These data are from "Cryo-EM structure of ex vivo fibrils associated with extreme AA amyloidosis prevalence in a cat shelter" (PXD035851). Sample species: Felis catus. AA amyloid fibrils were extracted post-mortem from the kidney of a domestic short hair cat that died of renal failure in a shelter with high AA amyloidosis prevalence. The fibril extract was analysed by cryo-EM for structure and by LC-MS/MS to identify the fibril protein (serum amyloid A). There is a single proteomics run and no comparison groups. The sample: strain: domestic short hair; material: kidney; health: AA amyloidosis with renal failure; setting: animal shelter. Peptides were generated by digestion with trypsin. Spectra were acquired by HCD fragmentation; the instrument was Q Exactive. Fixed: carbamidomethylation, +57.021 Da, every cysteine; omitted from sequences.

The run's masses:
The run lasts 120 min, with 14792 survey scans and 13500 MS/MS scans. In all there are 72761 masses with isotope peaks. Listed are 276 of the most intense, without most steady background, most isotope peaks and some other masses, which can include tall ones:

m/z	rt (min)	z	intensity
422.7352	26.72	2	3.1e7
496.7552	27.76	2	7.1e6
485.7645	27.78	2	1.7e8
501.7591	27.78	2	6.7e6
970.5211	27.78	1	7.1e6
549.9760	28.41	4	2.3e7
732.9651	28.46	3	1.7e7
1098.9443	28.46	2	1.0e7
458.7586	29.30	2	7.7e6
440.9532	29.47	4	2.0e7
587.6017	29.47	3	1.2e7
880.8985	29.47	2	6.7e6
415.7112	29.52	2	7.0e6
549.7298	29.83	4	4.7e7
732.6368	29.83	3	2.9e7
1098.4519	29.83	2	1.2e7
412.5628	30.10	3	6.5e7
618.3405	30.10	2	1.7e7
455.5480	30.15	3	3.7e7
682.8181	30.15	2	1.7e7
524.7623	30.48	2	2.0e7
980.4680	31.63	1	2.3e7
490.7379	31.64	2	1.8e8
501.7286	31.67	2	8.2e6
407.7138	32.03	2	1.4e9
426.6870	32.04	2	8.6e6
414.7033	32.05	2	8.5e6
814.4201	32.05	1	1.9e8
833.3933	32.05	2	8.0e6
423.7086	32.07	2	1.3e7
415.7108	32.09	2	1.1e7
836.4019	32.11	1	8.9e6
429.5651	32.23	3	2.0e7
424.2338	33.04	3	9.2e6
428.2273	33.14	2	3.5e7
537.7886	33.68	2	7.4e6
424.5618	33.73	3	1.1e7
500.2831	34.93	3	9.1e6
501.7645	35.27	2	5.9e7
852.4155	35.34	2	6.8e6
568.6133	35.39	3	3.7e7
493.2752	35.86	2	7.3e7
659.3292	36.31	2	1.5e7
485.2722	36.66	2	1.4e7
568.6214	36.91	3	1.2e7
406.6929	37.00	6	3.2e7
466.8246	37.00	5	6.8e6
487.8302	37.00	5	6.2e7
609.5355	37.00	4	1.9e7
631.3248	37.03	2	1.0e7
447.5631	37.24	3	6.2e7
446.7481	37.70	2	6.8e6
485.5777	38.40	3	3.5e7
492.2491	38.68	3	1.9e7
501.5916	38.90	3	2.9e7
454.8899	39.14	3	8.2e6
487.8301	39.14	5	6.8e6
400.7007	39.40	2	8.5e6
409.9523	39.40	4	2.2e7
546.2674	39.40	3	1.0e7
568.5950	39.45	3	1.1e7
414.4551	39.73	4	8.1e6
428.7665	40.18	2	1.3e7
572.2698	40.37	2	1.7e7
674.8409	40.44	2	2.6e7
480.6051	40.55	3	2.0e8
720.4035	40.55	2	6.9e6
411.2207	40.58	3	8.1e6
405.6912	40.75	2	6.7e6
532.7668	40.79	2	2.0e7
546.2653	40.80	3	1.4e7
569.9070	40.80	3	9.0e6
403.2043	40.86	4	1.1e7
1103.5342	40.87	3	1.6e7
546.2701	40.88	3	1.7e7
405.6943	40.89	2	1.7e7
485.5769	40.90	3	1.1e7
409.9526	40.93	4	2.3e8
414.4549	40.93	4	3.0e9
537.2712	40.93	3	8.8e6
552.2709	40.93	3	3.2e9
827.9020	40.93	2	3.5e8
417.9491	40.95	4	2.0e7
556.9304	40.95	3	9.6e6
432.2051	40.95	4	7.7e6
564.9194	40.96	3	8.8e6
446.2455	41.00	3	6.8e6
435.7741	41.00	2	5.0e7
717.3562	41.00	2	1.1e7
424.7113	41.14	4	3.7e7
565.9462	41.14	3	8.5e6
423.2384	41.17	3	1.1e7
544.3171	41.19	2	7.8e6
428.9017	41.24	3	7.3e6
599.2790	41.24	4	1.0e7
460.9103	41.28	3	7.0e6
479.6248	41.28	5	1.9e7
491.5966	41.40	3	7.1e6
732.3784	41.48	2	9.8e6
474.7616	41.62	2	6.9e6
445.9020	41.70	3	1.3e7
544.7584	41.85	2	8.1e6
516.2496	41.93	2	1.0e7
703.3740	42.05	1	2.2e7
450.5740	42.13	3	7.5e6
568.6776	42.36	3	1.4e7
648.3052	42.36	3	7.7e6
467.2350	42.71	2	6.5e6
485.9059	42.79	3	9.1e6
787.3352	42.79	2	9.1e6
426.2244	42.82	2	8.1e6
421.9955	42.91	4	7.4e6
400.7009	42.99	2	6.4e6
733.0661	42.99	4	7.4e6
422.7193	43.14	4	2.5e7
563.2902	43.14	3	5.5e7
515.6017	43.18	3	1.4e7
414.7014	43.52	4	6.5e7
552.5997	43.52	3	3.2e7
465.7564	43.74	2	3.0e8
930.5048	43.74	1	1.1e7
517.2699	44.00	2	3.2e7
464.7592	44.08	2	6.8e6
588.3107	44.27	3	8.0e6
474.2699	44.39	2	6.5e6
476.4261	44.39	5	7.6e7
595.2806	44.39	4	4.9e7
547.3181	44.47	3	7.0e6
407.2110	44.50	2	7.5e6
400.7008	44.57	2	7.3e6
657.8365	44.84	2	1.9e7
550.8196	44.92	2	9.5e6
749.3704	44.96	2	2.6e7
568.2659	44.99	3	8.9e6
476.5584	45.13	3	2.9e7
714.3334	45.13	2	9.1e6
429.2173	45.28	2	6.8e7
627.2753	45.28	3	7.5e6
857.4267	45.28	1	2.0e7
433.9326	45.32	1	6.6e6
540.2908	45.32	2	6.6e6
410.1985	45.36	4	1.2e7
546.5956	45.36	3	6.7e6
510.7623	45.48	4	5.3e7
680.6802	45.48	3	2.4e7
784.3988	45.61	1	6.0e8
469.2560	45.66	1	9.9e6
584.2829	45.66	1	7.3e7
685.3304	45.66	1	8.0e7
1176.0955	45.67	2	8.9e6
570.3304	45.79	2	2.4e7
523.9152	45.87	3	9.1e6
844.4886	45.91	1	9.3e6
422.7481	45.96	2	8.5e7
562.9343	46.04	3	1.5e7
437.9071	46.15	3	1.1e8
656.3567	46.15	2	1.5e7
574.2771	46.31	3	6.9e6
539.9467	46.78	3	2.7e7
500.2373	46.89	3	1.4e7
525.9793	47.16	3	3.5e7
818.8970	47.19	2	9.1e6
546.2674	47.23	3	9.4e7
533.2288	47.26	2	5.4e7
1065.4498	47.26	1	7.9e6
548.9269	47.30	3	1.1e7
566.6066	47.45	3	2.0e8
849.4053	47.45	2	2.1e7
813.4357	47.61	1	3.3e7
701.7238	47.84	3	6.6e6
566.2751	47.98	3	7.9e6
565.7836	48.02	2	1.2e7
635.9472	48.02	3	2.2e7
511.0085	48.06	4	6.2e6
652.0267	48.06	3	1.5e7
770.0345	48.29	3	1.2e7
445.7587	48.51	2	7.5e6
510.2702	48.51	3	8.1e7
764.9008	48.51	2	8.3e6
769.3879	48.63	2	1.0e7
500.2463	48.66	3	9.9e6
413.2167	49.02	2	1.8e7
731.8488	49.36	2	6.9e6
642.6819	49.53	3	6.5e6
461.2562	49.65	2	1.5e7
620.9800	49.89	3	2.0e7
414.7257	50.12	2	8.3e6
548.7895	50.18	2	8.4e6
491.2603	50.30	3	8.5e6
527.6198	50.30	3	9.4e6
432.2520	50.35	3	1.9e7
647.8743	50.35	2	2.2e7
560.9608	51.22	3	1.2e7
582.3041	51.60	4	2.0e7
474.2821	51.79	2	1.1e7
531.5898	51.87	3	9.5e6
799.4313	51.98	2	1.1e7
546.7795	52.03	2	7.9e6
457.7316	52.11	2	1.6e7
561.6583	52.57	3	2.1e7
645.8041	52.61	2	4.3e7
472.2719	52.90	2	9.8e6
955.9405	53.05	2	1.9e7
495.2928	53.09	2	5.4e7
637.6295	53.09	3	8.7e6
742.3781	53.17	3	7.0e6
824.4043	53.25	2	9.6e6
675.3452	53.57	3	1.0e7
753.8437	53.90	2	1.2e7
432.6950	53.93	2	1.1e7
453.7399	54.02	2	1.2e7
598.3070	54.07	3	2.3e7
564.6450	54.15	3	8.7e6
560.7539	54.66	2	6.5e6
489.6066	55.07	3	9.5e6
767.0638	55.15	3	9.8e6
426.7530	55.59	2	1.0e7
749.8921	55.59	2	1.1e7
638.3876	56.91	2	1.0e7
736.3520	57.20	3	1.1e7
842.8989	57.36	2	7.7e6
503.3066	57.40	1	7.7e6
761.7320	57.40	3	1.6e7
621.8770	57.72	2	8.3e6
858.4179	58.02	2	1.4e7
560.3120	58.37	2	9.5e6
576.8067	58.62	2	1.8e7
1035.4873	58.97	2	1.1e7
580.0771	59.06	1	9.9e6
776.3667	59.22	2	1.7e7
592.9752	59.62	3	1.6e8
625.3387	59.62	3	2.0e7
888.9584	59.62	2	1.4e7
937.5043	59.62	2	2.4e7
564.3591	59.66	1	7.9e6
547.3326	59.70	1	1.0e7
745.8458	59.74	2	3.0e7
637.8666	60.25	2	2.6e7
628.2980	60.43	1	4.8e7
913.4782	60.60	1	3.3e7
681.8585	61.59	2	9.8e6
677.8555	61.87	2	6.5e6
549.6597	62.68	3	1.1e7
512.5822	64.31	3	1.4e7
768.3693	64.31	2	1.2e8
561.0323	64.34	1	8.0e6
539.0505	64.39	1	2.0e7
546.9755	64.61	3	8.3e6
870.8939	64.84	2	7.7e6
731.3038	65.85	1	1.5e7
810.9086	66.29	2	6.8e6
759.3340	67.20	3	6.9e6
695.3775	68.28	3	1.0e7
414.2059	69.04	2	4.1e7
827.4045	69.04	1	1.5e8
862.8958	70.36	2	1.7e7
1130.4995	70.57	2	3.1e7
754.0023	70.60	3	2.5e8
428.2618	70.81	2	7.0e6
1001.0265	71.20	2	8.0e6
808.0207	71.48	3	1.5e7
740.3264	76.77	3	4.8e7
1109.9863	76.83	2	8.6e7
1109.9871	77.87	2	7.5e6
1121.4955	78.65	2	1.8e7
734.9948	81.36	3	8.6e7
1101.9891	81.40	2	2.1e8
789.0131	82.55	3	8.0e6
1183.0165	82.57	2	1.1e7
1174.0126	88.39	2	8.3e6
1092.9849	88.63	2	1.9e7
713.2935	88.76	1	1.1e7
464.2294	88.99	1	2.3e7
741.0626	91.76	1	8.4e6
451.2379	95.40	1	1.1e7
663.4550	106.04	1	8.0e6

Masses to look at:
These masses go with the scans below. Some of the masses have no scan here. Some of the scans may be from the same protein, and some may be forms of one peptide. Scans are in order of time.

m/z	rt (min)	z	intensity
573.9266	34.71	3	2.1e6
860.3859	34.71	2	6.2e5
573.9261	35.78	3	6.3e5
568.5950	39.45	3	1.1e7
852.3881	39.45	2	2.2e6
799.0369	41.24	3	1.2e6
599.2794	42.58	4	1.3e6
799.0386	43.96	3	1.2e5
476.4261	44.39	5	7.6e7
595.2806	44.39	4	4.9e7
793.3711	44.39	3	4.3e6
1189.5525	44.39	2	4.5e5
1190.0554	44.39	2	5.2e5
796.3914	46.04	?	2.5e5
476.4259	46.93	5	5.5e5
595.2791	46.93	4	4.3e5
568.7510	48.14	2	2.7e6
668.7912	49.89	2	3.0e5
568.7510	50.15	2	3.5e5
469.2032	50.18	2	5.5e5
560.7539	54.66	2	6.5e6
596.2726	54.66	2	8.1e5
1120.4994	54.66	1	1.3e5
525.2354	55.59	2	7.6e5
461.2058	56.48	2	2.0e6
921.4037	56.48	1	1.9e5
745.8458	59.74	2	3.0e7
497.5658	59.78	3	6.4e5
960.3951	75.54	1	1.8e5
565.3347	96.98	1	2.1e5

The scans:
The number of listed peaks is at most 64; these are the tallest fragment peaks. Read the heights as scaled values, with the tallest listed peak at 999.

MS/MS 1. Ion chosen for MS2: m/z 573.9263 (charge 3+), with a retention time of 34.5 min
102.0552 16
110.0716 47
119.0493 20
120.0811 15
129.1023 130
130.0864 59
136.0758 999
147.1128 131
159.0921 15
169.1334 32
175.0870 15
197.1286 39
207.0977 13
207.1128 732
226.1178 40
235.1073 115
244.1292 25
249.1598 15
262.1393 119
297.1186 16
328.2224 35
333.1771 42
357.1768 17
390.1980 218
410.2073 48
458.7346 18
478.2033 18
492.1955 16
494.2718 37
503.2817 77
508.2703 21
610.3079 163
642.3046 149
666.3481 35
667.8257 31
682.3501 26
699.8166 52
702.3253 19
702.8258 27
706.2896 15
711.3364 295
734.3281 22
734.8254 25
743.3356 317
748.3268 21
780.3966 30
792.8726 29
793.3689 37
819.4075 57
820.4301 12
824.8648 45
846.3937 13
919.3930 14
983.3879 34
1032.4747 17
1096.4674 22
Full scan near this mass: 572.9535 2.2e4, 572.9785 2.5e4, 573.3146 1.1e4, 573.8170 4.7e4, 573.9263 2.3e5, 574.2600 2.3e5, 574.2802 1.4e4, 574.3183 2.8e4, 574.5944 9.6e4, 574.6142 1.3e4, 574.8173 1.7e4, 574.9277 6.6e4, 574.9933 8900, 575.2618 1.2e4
Fragment assignments:
y1	147.1128
y2	262.1393
y3	333.1771
y4	390.1980
y5	503.2817
y6	666.3481
y11++	642.3046
y12++	699.8166
y13++	743.3356
y14++	824.8648
b2	235.1073
y1-H2O	129.1023
y1-NH3	130.0864
y2-H2O	244.1292
y11-CH4SO++	610.3079
y13-CH4SO++	711.3364
y13-H2O++	734.3281
y13-NH3++	734.8254
y14-CH4SO++	792.8726
a2	207.1128
internal IGAD	357.1768
imm. E	102.0552
imm. Y	136.0758
y14-CH4SO++ iso1	793.3689
Top hit: AYSDM[Oxidation]REANYIGADK (very high)
Source protein: Serum amyloid A protein (SAA1, P19707)

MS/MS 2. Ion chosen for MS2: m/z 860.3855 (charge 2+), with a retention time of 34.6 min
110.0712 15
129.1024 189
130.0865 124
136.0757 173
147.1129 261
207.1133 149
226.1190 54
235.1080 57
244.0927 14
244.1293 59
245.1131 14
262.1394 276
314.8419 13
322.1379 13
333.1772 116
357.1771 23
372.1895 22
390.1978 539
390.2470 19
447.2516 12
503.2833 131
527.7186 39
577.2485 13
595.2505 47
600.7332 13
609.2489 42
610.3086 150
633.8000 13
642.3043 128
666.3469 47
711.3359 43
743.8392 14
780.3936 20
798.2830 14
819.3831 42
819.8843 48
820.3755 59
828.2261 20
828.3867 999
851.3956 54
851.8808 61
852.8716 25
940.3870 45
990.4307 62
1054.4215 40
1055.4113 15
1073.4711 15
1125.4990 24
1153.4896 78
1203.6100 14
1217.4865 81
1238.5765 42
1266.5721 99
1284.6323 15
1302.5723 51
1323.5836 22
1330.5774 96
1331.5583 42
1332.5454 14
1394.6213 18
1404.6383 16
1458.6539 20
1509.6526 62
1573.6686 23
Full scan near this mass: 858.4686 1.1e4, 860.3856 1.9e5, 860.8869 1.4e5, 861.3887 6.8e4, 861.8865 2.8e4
Same neutral mass as scan 1, at another charge and at about the same time. Recurring here: scan 1's b2, y1, y2, y3, y4, y5, y6 and y11++.
Fragment assignments:
y1	147.1129
y2	262.1394
y3	333.1772
y4	390.1978
y5	503.2833
y6	666.3469
y7	780.3936
y11++	642.3043
b2	235.1080
b3	322.1379
b8	940.3870
b9	1054.4215
b9++	527.7186
b10	1217.4865
b10++	609.2489
b11	1330.5774
b13	1458.6539
b14	1573.6686
y1-H2O	129.1024
y1-NH3	130.0865
y2-H2O	244.1293
y2-NH3	245.1131
y4-H2O	372.1895
y11-NH3	1266.5721
y11-CH4SO++	610.3086
y11-NH3++	633.8000
b9-CH4SO	990.4307
b10-CH4SO	1153.4896
b10-NH3++	600.7332
b14-CH4SO	1509.6526
a2	207.1133
a11	1302.5723
p-CH4SO++	828.3867
p-H2O++	851.3956
p-NH3++	851.8808
internal GAD	244.0927
internal IGAD	357.1771
imm. Y	136.0757
Top hit: AYSDM[Oxidation]REANYIGADK (very high)
Source protein: Serum amyloid A protein (SAA1, P19707)

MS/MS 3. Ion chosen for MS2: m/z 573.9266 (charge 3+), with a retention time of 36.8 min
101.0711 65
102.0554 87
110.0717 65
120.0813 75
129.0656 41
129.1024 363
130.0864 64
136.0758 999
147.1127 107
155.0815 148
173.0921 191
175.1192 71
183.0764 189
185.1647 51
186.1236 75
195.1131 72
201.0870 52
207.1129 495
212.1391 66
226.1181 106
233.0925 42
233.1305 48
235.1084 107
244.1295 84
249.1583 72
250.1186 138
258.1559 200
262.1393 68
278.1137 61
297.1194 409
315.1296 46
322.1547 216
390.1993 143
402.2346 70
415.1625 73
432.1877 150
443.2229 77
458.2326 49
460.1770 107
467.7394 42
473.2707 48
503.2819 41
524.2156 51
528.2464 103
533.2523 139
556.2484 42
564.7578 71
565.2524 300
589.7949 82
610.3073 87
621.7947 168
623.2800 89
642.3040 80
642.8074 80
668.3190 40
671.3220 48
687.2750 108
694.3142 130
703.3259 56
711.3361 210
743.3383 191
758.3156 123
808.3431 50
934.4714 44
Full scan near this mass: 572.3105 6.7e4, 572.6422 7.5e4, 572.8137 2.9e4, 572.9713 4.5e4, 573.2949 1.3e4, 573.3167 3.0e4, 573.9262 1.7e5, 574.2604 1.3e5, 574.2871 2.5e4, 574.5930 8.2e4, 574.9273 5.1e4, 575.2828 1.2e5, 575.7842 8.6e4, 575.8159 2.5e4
Same precursor as scan 1, but 2 min later. Recurring here: scan 1's b2, y1, y2, y4, y5, y11++ and y13++.
Fragment assignments:
y1	147.1127
y2	262.1393
y4	390.1993
y5	503.2819
y11++	642.3040
y13++	743.3383
b2	235.1084
y1-H2O	129.1024
y1-NH3	130.0864
y2-H2O	244.1295
y11-CH4SO++	610.3073
y13-CH4SO++	711.3361
a2	207.1129
internal EAN-H2O	297.1194
internal EAN	315.1296
imm. E	102.0554
imm. Y	136.0758
y11++ iso1	642.8074
Top hit: AYSDM[Oxidation]REANYIGADK (very high)
Source protein: Serum amyloid A protein (SAA1, P19707)

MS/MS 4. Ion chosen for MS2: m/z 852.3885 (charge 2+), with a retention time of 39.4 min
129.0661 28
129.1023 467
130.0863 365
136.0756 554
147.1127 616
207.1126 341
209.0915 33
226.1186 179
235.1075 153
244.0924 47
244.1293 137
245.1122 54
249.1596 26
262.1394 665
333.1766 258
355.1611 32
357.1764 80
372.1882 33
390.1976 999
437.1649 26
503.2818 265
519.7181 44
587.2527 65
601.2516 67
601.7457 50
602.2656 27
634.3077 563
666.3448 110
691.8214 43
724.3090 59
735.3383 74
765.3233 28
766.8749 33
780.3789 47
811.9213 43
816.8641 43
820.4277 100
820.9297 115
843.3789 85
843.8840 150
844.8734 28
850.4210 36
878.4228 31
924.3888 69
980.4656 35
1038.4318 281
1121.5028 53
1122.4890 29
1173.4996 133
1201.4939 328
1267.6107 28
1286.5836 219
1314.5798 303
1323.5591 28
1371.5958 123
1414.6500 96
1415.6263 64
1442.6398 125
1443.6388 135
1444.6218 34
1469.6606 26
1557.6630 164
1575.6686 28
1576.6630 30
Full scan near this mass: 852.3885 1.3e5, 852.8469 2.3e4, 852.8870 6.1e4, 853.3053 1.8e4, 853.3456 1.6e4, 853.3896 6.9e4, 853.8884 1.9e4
Against scan 2, this peptide measures about 15.99 Da lighter. The peaks in common include scan 2's b2, y1, y2, y3, y4, y5 and y6. Moved by the same mass, divided by the ion's charge: scan 2's b8 to 924.3888, b9 to 1038.4318, b9++ to 519.7181, b10 to 1201.4939, b10++ to 601.2516.
Fragment assignments:
y1	147.1127
y2	262.1394
y3	333.1766
y4	390.1976
y5	503.2818
y6	666.3448
y9	980.4656
y11	1267.6107
y11++	634.3077
y12++	691.8214
y13	1469.6606
y13++	735.3383
y14++	816.8641
b2	235.1075
b4	437.1649
b6	724.3090
b8	924.3888
b9	1038.4318
b9++	519.7181
b10	1201.4939
b10++	601.2516
b11	1314.5798
b12	1371.5958
b13	1442.6398
b14	1557.6630
y1-H2O	129.1023
y1-NH3	130.0863
y2-H2O	244.1293
y2-NH3	245.1122
y4-H2O	372.1882
a2	207.1126
a10	1173.4996
a11	1286.5836
a13	1414.6500
p-H2O++	843.3789
internal GA	129.0661
internal GAD	244.0924
internal IGAD	357.1764
imm. Y	136.0756
p-H2O++ iso1	843.8840
b13 iso1	1443.6388
Top hit: AYSDMREANYIGADK (very high)
Source protein: Serum amyloid A protein (SAA1, P19707)

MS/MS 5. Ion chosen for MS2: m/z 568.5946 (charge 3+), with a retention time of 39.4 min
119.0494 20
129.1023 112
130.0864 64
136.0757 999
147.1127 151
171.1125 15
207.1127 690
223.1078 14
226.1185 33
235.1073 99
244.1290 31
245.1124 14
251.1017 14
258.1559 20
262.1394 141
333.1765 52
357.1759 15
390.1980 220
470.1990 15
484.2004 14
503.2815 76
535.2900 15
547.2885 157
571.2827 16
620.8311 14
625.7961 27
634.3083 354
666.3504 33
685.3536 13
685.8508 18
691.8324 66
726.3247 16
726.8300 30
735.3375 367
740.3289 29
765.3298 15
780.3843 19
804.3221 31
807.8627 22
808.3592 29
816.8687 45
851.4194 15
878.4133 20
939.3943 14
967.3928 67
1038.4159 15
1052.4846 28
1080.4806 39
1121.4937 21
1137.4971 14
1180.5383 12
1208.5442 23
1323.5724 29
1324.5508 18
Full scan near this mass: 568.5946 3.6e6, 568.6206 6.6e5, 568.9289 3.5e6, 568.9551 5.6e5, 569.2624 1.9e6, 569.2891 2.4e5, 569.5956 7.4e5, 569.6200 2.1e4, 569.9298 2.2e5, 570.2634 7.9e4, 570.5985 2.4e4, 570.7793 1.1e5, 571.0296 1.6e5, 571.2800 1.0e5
The same neutral mass as scan 4, in a different charge state and at about the same time. Shared peaks include that scan's y2, y3, y4, y5, y6, y11++, y13++ and y14++.
Fragment assignments:
y1	147.1127
y2	262.1394
y3	333.1765
y4	390.1980
y5	503.2815
y6	666.3504
y7	780.3843
y8	851.4194
y11++	634.3083
y13++	735.3375
y14++	816.8687
b2	235.1073
y1-H2O	129.1023
y1-NH3	130.0864
y2-H2O	244.1290
y2-NH3	245.1124
y11-NH3++	625.7961
y13-H2O++	726.3247
y13-NH3++	726.8300
y14-H2O++	807.8627
y14-NH3++	808.3592
a2	207.1127
internal IG	171.1125
internal YS-CO	223.1078
internal YS	251.1017
internal IGAD	357.1759
imm. Y	136.0757
Top hit: AYSDMREANYIGADK (very high)
Source protein: Serum amyloid A protein (SAA1, P19707)

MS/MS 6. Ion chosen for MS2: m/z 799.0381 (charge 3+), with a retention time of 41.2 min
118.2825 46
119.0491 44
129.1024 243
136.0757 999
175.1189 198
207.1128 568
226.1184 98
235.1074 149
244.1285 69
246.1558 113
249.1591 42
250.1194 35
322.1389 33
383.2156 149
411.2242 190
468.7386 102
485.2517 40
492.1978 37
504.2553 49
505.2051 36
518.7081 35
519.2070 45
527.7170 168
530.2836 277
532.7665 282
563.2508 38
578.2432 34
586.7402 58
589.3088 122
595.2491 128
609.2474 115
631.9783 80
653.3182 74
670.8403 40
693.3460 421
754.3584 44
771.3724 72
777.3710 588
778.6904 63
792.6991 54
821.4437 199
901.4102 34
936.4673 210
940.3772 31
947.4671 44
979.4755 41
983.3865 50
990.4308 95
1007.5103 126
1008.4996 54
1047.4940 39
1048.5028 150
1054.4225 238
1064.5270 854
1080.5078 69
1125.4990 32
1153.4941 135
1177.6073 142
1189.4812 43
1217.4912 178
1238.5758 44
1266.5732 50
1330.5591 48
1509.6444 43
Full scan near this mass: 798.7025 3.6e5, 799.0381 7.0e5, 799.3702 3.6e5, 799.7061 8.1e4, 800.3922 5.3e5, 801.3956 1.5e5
Fragment assignments:
y1	175.1189
y2	246.1558
y3	383.2156
y4	530.2836
y5	693.3460
y6	821.4437
y6++	411.2242
y7	936.4673
y7++	468.7386
y8	1007.5103
y8++	504.2553
y9	1064.5270
y9++	532.7665
y10	1177.6073
y10++	589.3088
y11++	670.8403
y16++	979.4755
y18++	1080.5078
b2	235.1074
b3	322.1389
b8	940.3772
b9	1054.4225
b9++	527.7170
b10	1217.4912
b10++	609.2474
b11	1330.5591
y9-NH3	1047.4940
y16-CH4SO++	947.4671
y18-CH4SO++	1048.5028
b9-CH4SO	990.4308
b9-H2O++	518.7081
b9-NH3++	519.2070
b10-CH4SO	1153.4941
b11-CH4SO	1266.5732
a2	207.1128
p-CH4SO+++	777.3710
p-H2O+++	792.6991
internal DK	244.1285
imm. Y	136.0757
Top hit: AYSDM[Oxidation]REANYIGADKYFHAR as its M+1 isotope (very high)
Source protein: Serum amyloid A protein (SAA1, P19707)

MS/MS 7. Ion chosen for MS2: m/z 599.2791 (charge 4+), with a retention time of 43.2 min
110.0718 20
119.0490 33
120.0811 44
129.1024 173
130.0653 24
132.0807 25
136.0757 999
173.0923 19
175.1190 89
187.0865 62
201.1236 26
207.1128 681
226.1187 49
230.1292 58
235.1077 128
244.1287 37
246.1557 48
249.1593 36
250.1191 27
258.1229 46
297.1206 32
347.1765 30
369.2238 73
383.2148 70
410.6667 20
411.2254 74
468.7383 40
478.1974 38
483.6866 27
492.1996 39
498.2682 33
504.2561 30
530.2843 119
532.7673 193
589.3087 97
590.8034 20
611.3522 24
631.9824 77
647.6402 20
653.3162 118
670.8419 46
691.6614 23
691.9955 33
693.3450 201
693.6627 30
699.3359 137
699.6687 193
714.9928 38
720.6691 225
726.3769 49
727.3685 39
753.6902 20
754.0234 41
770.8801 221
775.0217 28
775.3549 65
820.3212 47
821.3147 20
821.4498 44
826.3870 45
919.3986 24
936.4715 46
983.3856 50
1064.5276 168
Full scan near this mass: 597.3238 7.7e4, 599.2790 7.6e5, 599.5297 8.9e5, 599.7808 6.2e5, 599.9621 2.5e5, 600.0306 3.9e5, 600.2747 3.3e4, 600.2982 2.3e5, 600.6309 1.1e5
Against scan 3, the neutral mass is about 674.33 Da heavier. The peaks in common include scan 3's b2. Moved by the same mass: that scan's y1 to 821.4498 (y6 here), y2 to 936.4715 (y7 here), y4 to 1064.5276 (y9 here).
Fragment assignments:
y1	175.1190
y2	246.1557
y3	383.2148
y4	530.2843
y5	693.3450
y5++	347.1765
y6	821.4498
y6++	411.2254
y7	936.4715
y7++	468.7383
y8++	504.2561
y9	1064.5276
y9++	532.7673
y10++	589.3087
y11++	670.8419
y16+++	653.3162
y17+++	691.6614
y18+++	720.6691
y19+++	775.0217
b2	235.1077
a2	207.1128
internal DK	244.1287
imm. H	110.0718
imm. F	120.0811
imm. Y	136.0757
y17+++ iso1	691.9955
y19+++ iso1	775.3549
Top hit: AYSDM[Oxidation]REANYIGADKYFHAR (very high)
Source protein: Serum amyloid A protein (SAA1, P19707)

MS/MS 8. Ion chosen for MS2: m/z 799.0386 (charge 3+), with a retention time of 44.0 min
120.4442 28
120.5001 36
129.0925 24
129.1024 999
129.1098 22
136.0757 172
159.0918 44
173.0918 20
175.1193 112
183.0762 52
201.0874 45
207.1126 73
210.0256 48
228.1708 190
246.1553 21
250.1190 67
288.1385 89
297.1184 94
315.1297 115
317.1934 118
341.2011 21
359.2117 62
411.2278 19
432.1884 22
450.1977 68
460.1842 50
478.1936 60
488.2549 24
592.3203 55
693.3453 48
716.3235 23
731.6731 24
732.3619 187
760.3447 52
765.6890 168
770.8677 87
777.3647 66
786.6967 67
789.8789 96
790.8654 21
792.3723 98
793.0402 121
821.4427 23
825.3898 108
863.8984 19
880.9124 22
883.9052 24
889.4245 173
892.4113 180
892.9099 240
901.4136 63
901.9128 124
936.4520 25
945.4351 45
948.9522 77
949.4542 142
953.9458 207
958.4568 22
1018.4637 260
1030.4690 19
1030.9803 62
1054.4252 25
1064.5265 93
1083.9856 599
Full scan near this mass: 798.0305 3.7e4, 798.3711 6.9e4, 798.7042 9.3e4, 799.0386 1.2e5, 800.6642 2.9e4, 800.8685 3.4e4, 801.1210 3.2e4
Fragment assignments:
y1	175.1193
y2	246.1553
y5	693.3453
y6	821.4427
y6++	411.2278
y9	1064.5265
b9	1054.4252
a2	207.1126
p-CH4SO+++	777.3647
imm. Y	136.0757
Top hit: AYSDM[Oxidation]REANYIGADKYFHAR as its M+1 isotope (high)
Source protein: Serum amyloid A protein (SAA1, P19707)

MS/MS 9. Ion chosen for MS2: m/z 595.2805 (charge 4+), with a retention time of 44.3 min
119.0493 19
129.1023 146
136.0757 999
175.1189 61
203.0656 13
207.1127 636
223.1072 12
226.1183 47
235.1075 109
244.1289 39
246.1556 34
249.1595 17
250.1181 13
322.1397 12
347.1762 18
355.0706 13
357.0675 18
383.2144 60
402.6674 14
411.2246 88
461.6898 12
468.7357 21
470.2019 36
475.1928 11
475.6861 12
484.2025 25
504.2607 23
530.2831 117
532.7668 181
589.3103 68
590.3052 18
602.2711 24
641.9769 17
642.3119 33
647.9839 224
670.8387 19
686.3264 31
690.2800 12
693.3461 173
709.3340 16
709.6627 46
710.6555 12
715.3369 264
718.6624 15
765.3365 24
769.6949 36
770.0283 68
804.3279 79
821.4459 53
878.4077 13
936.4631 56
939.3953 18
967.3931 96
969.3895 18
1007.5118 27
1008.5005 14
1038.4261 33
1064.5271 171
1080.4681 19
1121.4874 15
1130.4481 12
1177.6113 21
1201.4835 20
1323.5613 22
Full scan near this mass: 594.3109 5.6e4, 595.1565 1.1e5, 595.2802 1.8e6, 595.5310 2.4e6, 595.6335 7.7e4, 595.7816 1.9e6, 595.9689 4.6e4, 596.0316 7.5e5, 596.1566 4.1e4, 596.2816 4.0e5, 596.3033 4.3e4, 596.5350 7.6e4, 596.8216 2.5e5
Relative to scan 7, this peptide measures about 15.99 Da lighter. The peaks in common include that scan's y6++, y7, y7++, y8++, y9, y9++, y10++ and y11++. Moved by the same mass, divided by the ion's charge: scan 7's y16+++ to 647.9839, y17+++ to 686.3264, y18+++ to 715.3369, y19+++ to 769.6949.
Fragment assignments:
y1	175.1189
y2	246.1556
y3	383.2144
y4	530.2831
y5	693.3461
y5++	347.1762
y6	821.4459
y6++	411.2246
y7	936.4631
y7++	468.7357
y8	1007.5118
y8++	504.2607
y9	1064.5271
y9++	532.7668
y10	1177.6113
y10++	589.3103
y11++	670.8387
y16+++	647.9839
y17+++	686.3264
y18+++	715.3369
y19+++	769.6949
b2	235.1075
b3	322.1397
b9	1038.4261
b10	1201.4835
a2	207.1127
internal SD	203.0656
internal DK	244.1289
imm. Y	136.0757
y19+++ iso1	770.0283
Top hit: AYSDMREANYIGADKYFHAR (very high)
Source protein: Serum amyloid A protein (SAA1, P19707)

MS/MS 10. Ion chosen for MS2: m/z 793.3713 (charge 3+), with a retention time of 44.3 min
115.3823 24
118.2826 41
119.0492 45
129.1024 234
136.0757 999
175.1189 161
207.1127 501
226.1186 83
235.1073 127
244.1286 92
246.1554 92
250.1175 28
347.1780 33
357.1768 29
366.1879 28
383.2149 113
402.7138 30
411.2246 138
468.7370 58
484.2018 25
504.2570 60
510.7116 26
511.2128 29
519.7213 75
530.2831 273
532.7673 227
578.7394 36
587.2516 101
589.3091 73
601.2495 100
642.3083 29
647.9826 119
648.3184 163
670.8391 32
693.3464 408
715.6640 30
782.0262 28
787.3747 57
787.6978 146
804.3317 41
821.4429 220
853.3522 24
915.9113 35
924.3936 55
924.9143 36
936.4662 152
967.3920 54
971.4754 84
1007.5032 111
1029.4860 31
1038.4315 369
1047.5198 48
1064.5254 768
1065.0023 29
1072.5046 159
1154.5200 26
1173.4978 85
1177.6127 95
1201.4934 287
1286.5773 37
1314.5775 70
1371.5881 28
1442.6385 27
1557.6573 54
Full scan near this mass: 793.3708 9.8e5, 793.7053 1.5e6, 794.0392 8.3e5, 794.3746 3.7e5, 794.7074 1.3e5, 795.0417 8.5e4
The same neutral mass as scan 9, in a different charge state and at about the same time. Shared peaks include that scan's y7++, y8, y8++, y9, y9++, y10, y10++ and y11++.
Fragment assignments:
y1	175.1189
y2	246.1554
y3	383.2149
y4	530.2831
y5	693.3464
y5++	347.1780
y6	821.4429
y6++	411.2246
y7	936.4662
y7++	468.7370
y8	1007.5032
y8++	504.2570
y9	1064.5254
y9++	532.7673
y10	1177.6127
y10++	589.3091
y11++	670.8391
y16++	971.4754
y18++	1072.5046
b2	235.1073
b7	853.3522
b8	924.3936
b9	1038.4315
b9++	519.7213
b10	1201.4934
b10++	601.2495
b11	1314.5775
b12	1371.5881
b13	1442.6385
b14	1557.6573
b16++	924.9143
y3-NH3	366.1879
y6-NH3++	402.7138
b9-H2O++	510.7116
b16-H2O++	915.9113
a2	207.1127
a10	1173.4978
a11	1286.5773
p-H2O+++	787.3747
p-NH3+++	787.6978
internal DK	244.1286
internal IGAD	357.1768
imm. Y	136.0757
b9-H2O++ iso1	511.2128
Top hit: AYSDMREANYIGADKYFHAR (very high)
Source protein: Serum amyloid A protein (SAA1, P19707)

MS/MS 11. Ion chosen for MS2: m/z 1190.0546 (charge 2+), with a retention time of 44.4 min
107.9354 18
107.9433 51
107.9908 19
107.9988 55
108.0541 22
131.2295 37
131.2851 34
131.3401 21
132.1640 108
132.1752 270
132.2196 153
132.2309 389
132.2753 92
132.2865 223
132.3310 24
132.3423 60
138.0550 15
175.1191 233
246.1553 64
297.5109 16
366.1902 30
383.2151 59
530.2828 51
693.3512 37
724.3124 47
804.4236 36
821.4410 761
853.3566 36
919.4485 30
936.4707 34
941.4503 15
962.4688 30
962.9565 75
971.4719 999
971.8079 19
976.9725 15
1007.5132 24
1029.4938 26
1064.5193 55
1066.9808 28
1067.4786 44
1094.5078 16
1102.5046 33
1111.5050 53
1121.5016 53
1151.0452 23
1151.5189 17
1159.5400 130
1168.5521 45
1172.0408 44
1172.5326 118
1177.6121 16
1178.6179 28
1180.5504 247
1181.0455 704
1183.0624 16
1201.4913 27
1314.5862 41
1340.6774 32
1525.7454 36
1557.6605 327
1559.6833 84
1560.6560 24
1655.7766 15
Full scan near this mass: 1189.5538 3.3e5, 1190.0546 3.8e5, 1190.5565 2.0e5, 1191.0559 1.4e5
Fragment assignments:
y1	175.1191
y2	246.1553
y3	383.2151
y4	530.2828
y5	693.3512
y6	821.4410
y7	936.4707
y8	1007.5132
y9	1064.5193
y10	1177.6121
y11	1340.6774
y13	1525.7454
y16++	971.4719
b6	724.3124
b7	853.3566
b10	1201.4913
b11	1314.5862
b14	1557.6605
b18++	1066.9808
b19++	1102.5046
y3-NH3	366.1902
y6-NH3	804.4236
y7-NH3	919.4485
y16-H2O++	962.4688
y16-NH3++	962.9565
p-H2O++	1180.5504
p-NH3++	1181.0455
b18++ iso1	1067.4786
y10 iso1	1178.6179
Top hit: AYSDMREANYIGADKYFHAR as its M+1 isotope (very high)
Source protein: Serum amyloid A protein (SAA1, P19707)

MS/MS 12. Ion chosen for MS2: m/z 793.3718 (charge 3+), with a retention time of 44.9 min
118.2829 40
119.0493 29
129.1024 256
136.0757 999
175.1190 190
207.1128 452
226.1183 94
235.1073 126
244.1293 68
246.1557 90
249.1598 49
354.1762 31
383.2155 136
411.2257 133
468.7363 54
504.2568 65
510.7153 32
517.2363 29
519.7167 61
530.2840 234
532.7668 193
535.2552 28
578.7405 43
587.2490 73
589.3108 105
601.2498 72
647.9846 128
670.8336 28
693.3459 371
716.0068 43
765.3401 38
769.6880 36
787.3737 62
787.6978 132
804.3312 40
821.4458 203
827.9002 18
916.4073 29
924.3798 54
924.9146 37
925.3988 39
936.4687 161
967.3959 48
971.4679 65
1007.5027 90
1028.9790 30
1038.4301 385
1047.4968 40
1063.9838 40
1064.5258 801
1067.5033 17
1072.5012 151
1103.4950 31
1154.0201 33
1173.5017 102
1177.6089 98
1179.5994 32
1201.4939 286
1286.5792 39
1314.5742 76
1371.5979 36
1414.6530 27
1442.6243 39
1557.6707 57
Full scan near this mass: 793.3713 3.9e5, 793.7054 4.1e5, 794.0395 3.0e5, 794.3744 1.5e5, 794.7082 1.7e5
Same neutral mass as scan 9, in a different charge state. Recurring here: scan 9's y8, y8++, y9, y9++, y10, y10++, y11++ and y19+++.
Fragment assignments:
y1	175.1190
y2	246.1557
y3	383.2155
y4	530.2840
y5	693.3459
y6	821.4458
y6++	411.2257
y7	936.4687
y7++	468.7363
y8	1007.5027
y8++	504.2568
y9	1064.5258
y9++	532.7668
y10	1177.6089
y10++	589.3108
y11++	670.8336
y14++	827.9002
y16++	971.4679
y17++	1028.9790
y18++	1072.5012
y19++	1154.0201
y19+++	769.6880
b2	235.1073
b8	924.3798
b9	1038.4301
b9++	519.7167
b10	1201.4939
b10++	601.2498
b11	1314.5742
b12	1371.5979
b13	1442.6243
b14	1557.6707
b16++	924.9146
y9-NH3	1047.4968
y18-NH3++	1063.9838
b9-H2O++	510.7153
b16-NH3++	916.4073
a2	207.1128
a10	1173.5017
a11	1286.5792
p-H2O+++	787.3737
p-NH3+++	787.6978
internal DK	244.1293
imm. Y	136.0757
Top hit: AYSDMREANYIGADKYFHAR (very high)
Source protein: Serum amyloid A protein (SAA1, P19707)

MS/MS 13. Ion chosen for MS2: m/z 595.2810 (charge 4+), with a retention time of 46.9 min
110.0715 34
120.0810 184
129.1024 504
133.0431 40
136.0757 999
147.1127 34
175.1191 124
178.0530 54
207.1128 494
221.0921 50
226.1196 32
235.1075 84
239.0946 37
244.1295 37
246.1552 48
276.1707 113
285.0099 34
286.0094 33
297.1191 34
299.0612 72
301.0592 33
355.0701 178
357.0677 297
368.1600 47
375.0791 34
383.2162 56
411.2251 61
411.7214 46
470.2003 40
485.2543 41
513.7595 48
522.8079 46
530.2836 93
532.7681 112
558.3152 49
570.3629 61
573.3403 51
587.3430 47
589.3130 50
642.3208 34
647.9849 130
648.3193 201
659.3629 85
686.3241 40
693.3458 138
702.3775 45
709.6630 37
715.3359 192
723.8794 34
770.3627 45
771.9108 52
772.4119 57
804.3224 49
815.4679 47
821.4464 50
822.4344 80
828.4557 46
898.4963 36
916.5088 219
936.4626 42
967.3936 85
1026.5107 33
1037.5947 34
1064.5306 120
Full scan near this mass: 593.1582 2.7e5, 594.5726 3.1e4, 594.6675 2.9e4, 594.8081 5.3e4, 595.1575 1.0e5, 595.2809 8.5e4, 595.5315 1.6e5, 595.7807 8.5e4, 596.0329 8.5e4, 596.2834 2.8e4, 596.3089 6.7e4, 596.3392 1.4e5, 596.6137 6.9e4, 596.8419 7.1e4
The same neutral mass as scan 12, at another charge, but 2 min later. Recurring here: scan 12's y4, y5, y6, y6++, y7, y9, y9++ and y10++.
Fragment assignments:
y1	175.1191
y2	246.1552
y3	383.2162
y4	530.2836
y5	693.3458
y6	821.4464
y6++	411.2251
y7	936.4626
y9	1064.5306
y9++	532.7681
y10++	589.3130
y16+++	647.9849
y17+++	686.3241
y18+++	715.3359
b2	235.1075
a2	207.1128
internal DK	244.1295
imm. H	110.0715
imm. F	120.0810
imm. Y	136.0757
y16+++ iso1	648.3193
Top hit: AYSDMREANYIGADKYFHAR (very high)
Source protein: Serum amyloid A protein (SAA1, P19707)

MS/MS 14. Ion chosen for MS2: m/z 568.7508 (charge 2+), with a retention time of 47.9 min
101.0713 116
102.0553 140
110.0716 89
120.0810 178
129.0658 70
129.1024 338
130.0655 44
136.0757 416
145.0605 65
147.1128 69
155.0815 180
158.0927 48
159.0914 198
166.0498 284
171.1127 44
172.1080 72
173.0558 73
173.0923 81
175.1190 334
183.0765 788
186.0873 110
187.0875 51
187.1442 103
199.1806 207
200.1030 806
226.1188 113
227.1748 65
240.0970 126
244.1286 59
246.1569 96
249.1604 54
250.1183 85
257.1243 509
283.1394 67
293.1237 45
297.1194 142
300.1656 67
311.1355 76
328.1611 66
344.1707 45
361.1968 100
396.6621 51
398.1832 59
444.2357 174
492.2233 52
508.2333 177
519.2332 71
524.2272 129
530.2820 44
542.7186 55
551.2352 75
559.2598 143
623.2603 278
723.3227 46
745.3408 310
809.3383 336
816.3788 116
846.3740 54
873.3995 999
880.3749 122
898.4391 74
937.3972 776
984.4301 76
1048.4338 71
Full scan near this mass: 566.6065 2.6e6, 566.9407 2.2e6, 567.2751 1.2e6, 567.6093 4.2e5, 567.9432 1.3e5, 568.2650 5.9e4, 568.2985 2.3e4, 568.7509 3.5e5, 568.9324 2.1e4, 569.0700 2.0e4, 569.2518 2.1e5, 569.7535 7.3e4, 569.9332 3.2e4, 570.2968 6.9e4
Fragment assignments:
y1	175.1190
y2	361.1968
y3	508.2333
y4	623.2603
y5	809.3383
y6	880.3749
y7	937.3972
b2	200.1030
b3	257.1243
b4	328.1611
y1-NH3	158.0927
y2-NH3	344.1707
y3-CH4SO	444.2357
y4-CH4SO	559.2598
y5-CH4SO	745.3408
y5-NH3++	396.6621
y6-CH4SO	816.3788
y7-CH4SO	873.3995
y8-NH3	1048.4338
y8-H2O++	524.2272
b2-NH3	183.0765
b3-NH3	240.0970
b4-NH3	311.1355
a2	172.1080
a4	300.1656
internal GA	129.0658
internal QG	186.0873
imm. Q	101.0713
imm. W	159.0914
Top hit: AQGAWDM[Oxidation]WR (very high)
Source protein: Serum amyloid A protein (SAA1, P19707)

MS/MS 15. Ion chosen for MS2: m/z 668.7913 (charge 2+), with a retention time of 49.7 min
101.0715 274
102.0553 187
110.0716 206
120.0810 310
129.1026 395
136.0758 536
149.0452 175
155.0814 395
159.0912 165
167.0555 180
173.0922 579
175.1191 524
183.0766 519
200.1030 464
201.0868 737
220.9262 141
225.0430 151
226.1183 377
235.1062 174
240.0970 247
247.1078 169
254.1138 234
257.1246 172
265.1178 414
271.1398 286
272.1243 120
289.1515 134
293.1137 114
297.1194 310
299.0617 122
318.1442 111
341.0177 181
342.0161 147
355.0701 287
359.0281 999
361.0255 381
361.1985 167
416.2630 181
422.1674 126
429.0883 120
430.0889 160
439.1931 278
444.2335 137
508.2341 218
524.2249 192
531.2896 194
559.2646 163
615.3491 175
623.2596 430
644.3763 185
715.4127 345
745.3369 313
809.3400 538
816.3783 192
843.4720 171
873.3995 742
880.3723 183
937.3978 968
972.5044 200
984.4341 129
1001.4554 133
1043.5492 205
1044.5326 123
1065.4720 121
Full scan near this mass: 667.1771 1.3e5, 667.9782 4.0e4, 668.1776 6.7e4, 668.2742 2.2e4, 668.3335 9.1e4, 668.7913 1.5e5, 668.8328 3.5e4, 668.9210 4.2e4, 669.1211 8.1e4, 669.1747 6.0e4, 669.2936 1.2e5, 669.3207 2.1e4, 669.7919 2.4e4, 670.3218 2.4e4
Compared with scan 14, the neutral mass is about 200.08 Da heavier. Shared peaks include that scan's y1, y2, y3, y4, y5, y6 and y7.
Fragment assignments:
y1	175.1191
y2	361.1985
y3	508.2341
y4	623.2596
y5	809.3400
y6	880.3723
y7	937.3978
b2	201.0868
b3	272.1243
y3-CH4SO	444.2335
y4-CH4SO	559.2646
y5-CH4SO	745.3369
y6-CH4SO	816.3783
y7-CH4SO	873.3995
y8-CH4SO	1001.4554
y8-H2O++	524.2249
b2-H2O	183.0766
b3-H2O	254.1138
b5-H2O	439.1931
a1	102.0553
a2	173.0922
internal AQG	257.1246
internal AAQ	271.1398
imm. Q	101.0715
imm. W	159.0912
Top hit: EAAQGAWDM[Oxidation]WR (very high)
Source protein: Serum amyloid A protein (SAA1, P19707)

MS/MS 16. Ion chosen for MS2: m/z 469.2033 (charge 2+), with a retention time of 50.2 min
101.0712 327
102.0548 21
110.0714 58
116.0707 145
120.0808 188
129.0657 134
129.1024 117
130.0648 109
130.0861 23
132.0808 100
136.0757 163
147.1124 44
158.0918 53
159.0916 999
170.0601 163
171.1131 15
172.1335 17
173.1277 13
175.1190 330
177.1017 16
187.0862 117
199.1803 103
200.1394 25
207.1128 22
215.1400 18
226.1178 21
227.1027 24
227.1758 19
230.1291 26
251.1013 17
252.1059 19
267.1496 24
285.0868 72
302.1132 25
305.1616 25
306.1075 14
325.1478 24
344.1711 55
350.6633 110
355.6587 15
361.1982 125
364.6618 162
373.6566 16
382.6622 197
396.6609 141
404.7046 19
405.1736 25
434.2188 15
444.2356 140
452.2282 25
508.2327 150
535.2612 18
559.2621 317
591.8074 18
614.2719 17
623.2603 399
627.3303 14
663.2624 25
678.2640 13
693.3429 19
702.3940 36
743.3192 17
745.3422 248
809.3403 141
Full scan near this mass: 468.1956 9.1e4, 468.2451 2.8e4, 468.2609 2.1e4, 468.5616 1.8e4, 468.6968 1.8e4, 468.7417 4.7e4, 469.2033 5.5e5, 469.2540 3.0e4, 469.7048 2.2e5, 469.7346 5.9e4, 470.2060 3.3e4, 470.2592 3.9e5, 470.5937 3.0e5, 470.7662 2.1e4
Compared with scan 14, this peptide measures about 199.10 Da lighter. Shared peaks include that scan's y1, y2, y3, y4 and y5. Shifted by that mass: that scan's b4 to 129.0657 (b2 here).
Fragment assignments:
y1	175.1190
y2	361.1982
y3	508.2327
y4	623.2603
y5	809.3403
y5++	405.1736
b2	129.0657
y1-NH3	158.0918
y2-NH3	344.1711
y3-CH4SO	444.2356
y4-CH4SO	559.2621
y5-CH4SO	745.3422
y5-NH3++	396.6609
a2	101.0712
internal WD	302.1132
imm. W	159.0916
Top hit: GAWDM[Oxidation]WR (very high)
Source protein: Serum amyloid A protein (SAA1, P19707)

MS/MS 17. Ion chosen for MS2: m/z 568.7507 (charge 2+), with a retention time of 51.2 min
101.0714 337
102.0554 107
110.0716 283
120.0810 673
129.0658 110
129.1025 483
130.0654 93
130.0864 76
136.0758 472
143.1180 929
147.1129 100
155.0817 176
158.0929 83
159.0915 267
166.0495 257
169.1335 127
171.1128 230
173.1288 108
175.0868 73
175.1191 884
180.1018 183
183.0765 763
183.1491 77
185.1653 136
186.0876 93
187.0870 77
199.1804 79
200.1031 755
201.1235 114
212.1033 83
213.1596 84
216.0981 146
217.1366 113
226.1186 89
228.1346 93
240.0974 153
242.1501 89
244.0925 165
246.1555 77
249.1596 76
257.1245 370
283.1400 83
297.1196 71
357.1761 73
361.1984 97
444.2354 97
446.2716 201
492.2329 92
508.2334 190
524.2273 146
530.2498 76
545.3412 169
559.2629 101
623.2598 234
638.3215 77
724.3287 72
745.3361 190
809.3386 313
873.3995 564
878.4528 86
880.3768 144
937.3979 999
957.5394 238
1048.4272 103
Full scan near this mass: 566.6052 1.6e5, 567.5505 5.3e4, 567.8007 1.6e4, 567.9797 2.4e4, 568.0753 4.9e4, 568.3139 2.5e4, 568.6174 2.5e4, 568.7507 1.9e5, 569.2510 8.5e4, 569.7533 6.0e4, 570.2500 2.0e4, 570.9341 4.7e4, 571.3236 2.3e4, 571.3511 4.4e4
Same precursor as scan 14, but 3 min later. Recurring here: scan 14's b3, y1, y2, y3, y4, y5, y6 and y7.
Fragment assignments:
y1	175.1191
y2	361.1984
y3	508.2334
y4	623.2598
y5	809.3386
y6	880.3768
y7	937.3979
b2	200.1031
b3	257.1245
y1-NH3	158.0929
y3-CH4SO	444.2354
y4-CH4SO	559.2629
y5-CH4SO	745.3361
y7-CH4SO	873.3995
y8-NH3	1048.4272
y8-H2O++	524.2273
b2-NH3	183.0765
b3-NH3	240.0974
imm. Q	101.0714
imm. W	159.0915
Top hit: AQGAWDM[Oxidation]WR (very high)
Source protein: Serum amyloid A protein (SAA1, P19707)

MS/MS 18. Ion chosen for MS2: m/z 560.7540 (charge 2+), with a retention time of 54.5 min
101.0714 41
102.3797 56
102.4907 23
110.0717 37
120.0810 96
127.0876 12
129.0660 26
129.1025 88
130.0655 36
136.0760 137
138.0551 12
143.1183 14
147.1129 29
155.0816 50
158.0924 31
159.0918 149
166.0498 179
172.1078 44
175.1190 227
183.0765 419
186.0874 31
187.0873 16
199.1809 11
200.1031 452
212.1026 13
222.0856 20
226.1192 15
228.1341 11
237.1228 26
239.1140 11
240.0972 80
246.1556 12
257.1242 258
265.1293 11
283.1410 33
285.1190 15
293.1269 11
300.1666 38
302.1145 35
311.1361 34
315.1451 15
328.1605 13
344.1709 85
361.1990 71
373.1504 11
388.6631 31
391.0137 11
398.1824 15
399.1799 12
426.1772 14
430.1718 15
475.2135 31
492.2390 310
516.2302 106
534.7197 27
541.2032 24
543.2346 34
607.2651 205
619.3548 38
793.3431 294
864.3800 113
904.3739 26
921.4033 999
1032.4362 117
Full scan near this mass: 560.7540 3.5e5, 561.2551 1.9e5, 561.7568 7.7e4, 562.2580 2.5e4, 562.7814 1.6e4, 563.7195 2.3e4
Relative to scan 17, the neutral mass is about 15.99 Da lighter. Recurring here: scan 17's b2, b3, y1 and y2. Moved by the same mass: that scan's y3 to 492.2390, y4 to 607.2651, y5 to 793.3431, y6 to 864.3800, y7 to 921.4033.
Fragment assignments:
y1	175.1190
y2	361.1990
y3	492.2390
y4	607.2651
y5	793.3431
y6	864.3800
y7	921.4033
b2	200.1031
b3	257.1242
b4	328.1605
y1-NH3	158.0924
y2-NH3	344.1709
y3-NH3	475.2135
y5-NH3++	388.6631
y7-NH3	904.3739
y8-NH3	1032.4362
y8-H2O++	516.2302
b2-NH3	183.0765
b3-H2O	239.1140
b3-NH3	240.0972
b4-NH3	311.1361
a2	172.1078
a4	300.1666
internal GA	129.0660
internal QG	186.0874
internal WD	302.1145
internal GAW	315.1451
internal AWD	373.1504
internal GAWD	430.1718
imm. Q	101.0714
imm. W	159.0918
Top hit: AQGAWDMWR (very high)
Source protein: Serum amyloid A protein (SAA1, P19707)

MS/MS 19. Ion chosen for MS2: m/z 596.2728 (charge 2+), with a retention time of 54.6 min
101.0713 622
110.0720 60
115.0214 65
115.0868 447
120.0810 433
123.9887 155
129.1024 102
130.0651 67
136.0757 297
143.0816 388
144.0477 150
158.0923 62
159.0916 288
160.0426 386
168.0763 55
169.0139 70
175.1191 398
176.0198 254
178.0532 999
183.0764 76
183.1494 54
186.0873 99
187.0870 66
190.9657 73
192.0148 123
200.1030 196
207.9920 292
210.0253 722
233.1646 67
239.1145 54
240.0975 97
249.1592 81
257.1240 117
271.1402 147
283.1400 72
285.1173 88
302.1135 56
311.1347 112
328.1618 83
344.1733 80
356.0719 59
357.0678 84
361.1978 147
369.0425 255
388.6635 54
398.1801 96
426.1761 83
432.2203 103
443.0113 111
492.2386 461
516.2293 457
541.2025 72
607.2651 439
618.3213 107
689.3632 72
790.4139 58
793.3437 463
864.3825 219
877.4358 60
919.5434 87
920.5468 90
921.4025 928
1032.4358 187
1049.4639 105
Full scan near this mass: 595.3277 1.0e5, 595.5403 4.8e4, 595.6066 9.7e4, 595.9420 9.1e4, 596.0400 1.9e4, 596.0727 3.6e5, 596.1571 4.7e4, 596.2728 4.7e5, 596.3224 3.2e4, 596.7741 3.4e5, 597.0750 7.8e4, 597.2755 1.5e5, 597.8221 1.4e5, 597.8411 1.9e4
Against scan 18, this peptide measures about 71.04 Da heavier. The two peak together, so the shorter may have broken off the longer in the ion source. The peaks in common include scan 18's y1, y2, y3, y4, y5, y6 and y7. Moved by the same mass: scan 18's b2 to 271.1402 (b3 here), b3 to 328.1618 (b4 here).
Fragment assignments:
y1	175.1191
y2	361.1978
y3	492.2386
y4	607.2651
y5	793.3437
y6	864.3825
y7	921.4025
y8	1049.4639
b2	143.0816
b3	271.1402
b4	328.1618
y1-NH3	158.0923
y2-NH3	344.1733
y5-NH3++	388.6635
y8-NH3	1032.4358
y8-H2O++	516.2293
b4-NH3	311.1347
a2	115.0868
internal QG	186.0873
internal AQ	200.1030
internal AQG	257.1240
internal WD	302.1135
imm. Q	101.0713
imm. W	159.0916
Top hit: AAQGAWDMWR (very high)
Source protein: Serum amyloid A protein (SAA1, P19707)

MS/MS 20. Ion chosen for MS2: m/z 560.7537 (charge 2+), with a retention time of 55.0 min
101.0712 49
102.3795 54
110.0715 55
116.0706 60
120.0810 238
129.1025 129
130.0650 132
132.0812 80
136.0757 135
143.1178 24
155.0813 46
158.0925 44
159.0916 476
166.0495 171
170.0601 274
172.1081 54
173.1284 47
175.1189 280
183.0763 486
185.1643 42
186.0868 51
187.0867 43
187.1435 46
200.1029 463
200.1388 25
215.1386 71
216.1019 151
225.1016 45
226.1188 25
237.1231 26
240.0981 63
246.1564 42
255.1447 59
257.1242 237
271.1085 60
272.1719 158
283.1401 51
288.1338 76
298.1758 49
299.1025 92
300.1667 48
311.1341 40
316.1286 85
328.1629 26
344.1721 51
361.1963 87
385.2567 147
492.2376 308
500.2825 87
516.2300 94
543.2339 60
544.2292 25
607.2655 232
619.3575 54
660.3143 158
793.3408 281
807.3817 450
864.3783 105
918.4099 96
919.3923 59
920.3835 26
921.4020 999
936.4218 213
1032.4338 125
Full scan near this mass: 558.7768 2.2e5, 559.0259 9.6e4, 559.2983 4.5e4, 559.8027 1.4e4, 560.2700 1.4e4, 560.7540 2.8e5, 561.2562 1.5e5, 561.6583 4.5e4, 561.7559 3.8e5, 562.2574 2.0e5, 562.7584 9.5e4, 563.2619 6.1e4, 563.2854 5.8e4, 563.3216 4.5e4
The same precursor as scan 18. Recurring here: that scan's b4, y1, y2, y3, y4, y5, y6 and y7.
Fragment assignments:
y1	175.1189
y2	361.1963
y3	492.2376
y4	607.2655
y5	793.3408
y6	864.3783
y7	921.4020
b2	200.1029
b3	257.1242
b4	328.1629
y1-NH3	158.0925
y2-NH3	344.1721
y8-NH3	1032.4338
y8-H2O++	516.2300
b2-NH3	183.0763
b3-NH3	240.0981
b4-NH3	311.1341
a2	172.1081
a4	300.1667
internal QG	186.0868
imm. Q	101.0712
imm. W	159.0916
Top hit: AQGAWDMWR (very high)
Source protein: Serum amyloid A protein (SAA1, P19707)

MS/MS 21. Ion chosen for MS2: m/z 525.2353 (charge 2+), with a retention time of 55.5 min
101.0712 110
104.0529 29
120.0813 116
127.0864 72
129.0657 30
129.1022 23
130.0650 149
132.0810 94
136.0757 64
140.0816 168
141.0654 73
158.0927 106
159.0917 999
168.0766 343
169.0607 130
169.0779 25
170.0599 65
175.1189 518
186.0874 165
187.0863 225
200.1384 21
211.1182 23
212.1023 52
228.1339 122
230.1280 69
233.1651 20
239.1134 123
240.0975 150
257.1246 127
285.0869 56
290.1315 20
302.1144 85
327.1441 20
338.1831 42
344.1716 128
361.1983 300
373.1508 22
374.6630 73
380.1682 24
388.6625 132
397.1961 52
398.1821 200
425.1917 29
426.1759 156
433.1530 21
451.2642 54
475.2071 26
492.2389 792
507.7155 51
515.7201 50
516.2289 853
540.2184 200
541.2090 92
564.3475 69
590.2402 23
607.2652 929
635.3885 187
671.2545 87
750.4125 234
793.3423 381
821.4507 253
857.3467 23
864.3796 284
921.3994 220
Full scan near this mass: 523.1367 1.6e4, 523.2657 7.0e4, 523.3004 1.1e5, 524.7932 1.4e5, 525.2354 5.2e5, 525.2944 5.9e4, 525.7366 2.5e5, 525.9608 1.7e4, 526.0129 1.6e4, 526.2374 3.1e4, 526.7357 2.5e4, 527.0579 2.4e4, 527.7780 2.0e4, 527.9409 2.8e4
Relative to scan 20, this peptide measures about 71.04 Da lighter. Shared peaks include scan 20's y1, y2, y3, y4, y5, y6 and y7. Shifted by that mass: scan 20's b3 to 186.0874 (b2 here), b4 to 257.1246 (b3 here).
Fragment assignments:
y1	175.1189
y2	361.1983
y3	492.2389
y4	607.2652
y5	793.3423
y6	864.3796
y7	921.3994
b2	186.0874
b3	257.1246
y2-NH3	344.1716
y3-NH3	475.2071
y4-NH3	590.2402
y5-NH3++	388.6625
b2-H2O	168.0766
b2-NH3	169.0607
b3-H2O	239.1134
b3-NH3	240.0975
b4-H2O	425.1917
b4-NH3	426.1759
b5-H2O	540.2184
b5-NH3	541.2090
b6-H2O	671.2545
b7-H2O	857.3467
a1	101.0712
a2	158.0927
p-H2O++	516.2289
internal GA	129.0657
internal WD	302.1144
internal AWD	373.1508
internal WDM	433.1530
imm. M	104.0529
imm. W	159.0917
b2-H2O iso1	169.0779
Top hit: QGAWDMWR (very high)
Source protein: Serum amyloid A protein (SAA1, P19707)

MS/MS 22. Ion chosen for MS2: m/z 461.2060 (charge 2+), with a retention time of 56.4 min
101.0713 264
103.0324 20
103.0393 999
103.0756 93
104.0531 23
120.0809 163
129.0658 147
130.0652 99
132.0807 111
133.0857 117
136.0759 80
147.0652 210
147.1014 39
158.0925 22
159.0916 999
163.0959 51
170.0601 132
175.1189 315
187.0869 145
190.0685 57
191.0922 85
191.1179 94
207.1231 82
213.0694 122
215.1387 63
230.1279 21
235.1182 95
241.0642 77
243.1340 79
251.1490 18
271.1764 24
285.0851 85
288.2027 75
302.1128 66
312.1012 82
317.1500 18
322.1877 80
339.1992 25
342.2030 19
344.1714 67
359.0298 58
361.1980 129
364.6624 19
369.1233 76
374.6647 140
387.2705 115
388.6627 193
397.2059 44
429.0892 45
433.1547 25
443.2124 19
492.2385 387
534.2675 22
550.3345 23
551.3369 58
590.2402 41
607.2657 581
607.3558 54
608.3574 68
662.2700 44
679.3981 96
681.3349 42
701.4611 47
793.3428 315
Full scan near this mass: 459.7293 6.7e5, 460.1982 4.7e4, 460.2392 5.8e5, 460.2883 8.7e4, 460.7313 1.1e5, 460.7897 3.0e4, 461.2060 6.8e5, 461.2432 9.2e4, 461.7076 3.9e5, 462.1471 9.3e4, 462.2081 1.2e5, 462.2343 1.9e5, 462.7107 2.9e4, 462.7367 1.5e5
Against scan 16, this peptide measures about 15.99 Da lighter. The peaks in common include that scan's b2, y1 and y2. Moved by the same mass: scan 16's y3 to 492.2385, y4 to 607.2657, y5 to 793.3428.
Fragment assignments:
y1	175.1189
y2	361.1980
y3	492.2385
y4	607.2657
y5	793.3428
b2	129.0658
y1-NH3	158.0925
y2-NH3	344.1714
y4-NH3	590.2402
y5-NH3++	388.6627
a2	101.0713
internal WD	302.1128
internal WDM	433.1547
imm. M	104.0531
imm. W	159.0916
Top hit: GAWDMWR (very high)
Source protein: Serum amyloid A protein (SAA1, P19707)

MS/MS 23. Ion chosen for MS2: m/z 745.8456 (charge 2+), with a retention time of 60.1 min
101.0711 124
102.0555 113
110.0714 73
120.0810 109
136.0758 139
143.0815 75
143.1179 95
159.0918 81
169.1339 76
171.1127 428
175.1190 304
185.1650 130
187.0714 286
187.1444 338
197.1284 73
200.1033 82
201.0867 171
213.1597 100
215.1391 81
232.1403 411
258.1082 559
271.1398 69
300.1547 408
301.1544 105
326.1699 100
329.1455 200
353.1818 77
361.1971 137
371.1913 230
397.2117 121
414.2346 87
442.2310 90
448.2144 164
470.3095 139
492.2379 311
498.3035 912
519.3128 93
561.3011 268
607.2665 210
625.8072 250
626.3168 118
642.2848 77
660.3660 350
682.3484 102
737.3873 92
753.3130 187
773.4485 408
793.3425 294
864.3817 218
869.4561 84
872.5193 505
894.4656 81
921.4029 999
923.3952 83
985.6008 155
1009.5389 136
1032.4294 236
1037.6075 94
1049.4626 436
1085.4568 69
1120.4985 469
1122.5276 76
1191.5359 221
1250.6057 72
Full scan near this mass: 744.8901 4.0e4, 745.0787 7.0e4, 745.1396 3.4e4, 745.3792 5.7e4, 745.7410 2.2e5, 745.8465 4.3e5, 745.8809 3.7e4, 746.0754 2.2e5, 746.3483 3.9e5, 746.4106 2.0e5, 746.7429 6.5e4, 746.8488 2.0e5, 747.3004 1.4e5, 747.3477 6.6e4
Against scan 19, the neutral mass is about 299.15 Da heavier. The peaks in common include scan 19's y1, y2, y3, y4, y5, y6, y7 and y8. Shifted by that mass: that scan's b2 to 442.2310 (b5 here).
Fragment assignments:
y1	175.1190
y2	361.1971
y3	492.2379
y4	607.2665
y5	793.3425
y6	864.3817
y7	921.4029
y8	1049.4626
y9	1120.4985
y10	1191.5359
b2	171.1127
b3	300.1547
b4	371.1913
b5	442.2310
y8-NH3	1032.4294
b4-H2O	353.1818
a2	143.1179
a5	414.2346
internal GEA	258.1082
internal AAQ	271.1398
internal GEAA	329.1455
imm. Q	101.0711
imm. E	102.0555
imm. W	159.0918
Top hit: LGEAAQGAWDMWR (very high)
Source protein: Serum amyloid A protein (SAA1, P19707)

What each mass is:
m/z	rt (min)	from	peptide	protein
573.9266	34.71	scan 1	AYSDM[Oxidation]REANYIGADK	SAA1
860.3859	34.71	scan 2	AYSDM[Oxidation]REANYIGADK	SAA1
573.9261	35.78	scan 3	AYSDM[Oxidation]REANYIGADK	SAA1
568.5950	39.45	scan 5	AYSDMREANYIGADK	SAA1
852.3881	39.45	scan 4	AYSDMREANYIGADK	SAA1
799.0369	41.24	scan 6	AYSDM[Oxidation]REANYIGADKYFHAR as its M+1 isotope	SAA1
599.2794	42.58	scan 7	AYSDM[Oxidation]REANYIGADKYFHAR	SAA1
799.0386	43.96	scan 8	AYSDM[Oxidation]REANYIGADKYFHAR as its M+1 isotope	SAA1
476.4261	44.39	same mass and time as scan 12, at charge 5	AYSDMREANYIGADKYFHAR	SAA1
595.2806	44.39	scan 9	AYSDMREANYIGADKYFHAR	SAA1
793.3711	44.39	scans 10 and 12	AYSDMREANYIGADKYFHAR	SAA1
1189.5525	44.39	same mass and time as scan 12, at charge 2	AYSDMREANYIGADKYFHAR	SAA1
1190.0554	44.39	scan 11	AYSDMREANYIGADKYFHAR as its M+1 isotope	SAA1
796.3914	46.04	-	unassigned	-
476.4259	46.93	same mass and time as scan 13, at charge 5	AYSDMREANYIGADKYFHAR	SAA1
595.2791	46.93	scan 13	AYSDMREANYIGADKYFHAR	SAA1
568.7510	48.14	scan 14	AQGAWDM[Oxidation]WR	SAA1
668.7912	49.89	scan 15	EAAQGAWDM[Oxidation]WR	SAA1
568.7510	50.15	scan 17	AQGAWDM[Oxidation]WR	SAA1
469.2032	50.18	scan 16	GAWDM[Oxidation]WR	SAA1
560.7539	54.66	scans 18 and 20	AQGAWDMWR	SAA1
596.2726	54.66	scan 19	AAQGAWDMWR	SAA1
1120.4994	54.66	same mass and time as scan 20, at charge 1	AQGAWDMWR	SAA1
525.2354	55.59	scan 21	QGAWDMWR	SAA1
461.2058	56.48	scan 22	GAWDMWR	SAA1
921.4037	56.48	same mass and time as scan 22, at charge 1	GAWDMWR	SAA1
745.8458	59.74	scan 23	LGEAAQGAWDMWR	SAA1
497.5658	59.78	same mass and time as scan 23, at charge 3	LGEAAQGAWDMWR	SAA1
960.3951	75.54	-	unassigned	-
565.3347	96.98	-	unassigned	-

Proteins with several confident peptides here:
- Scans 1, 2, 3, 4, 5, 6, 7, 8, 9, 10, 11, 12, 13, 14, 15, 16, 17, 18, 19, 20, 21, 22 and 23: 8 peptides of Serum amyloid A protein (SAA1, P19707). These scans cover residues 24-56 of its 129 residues.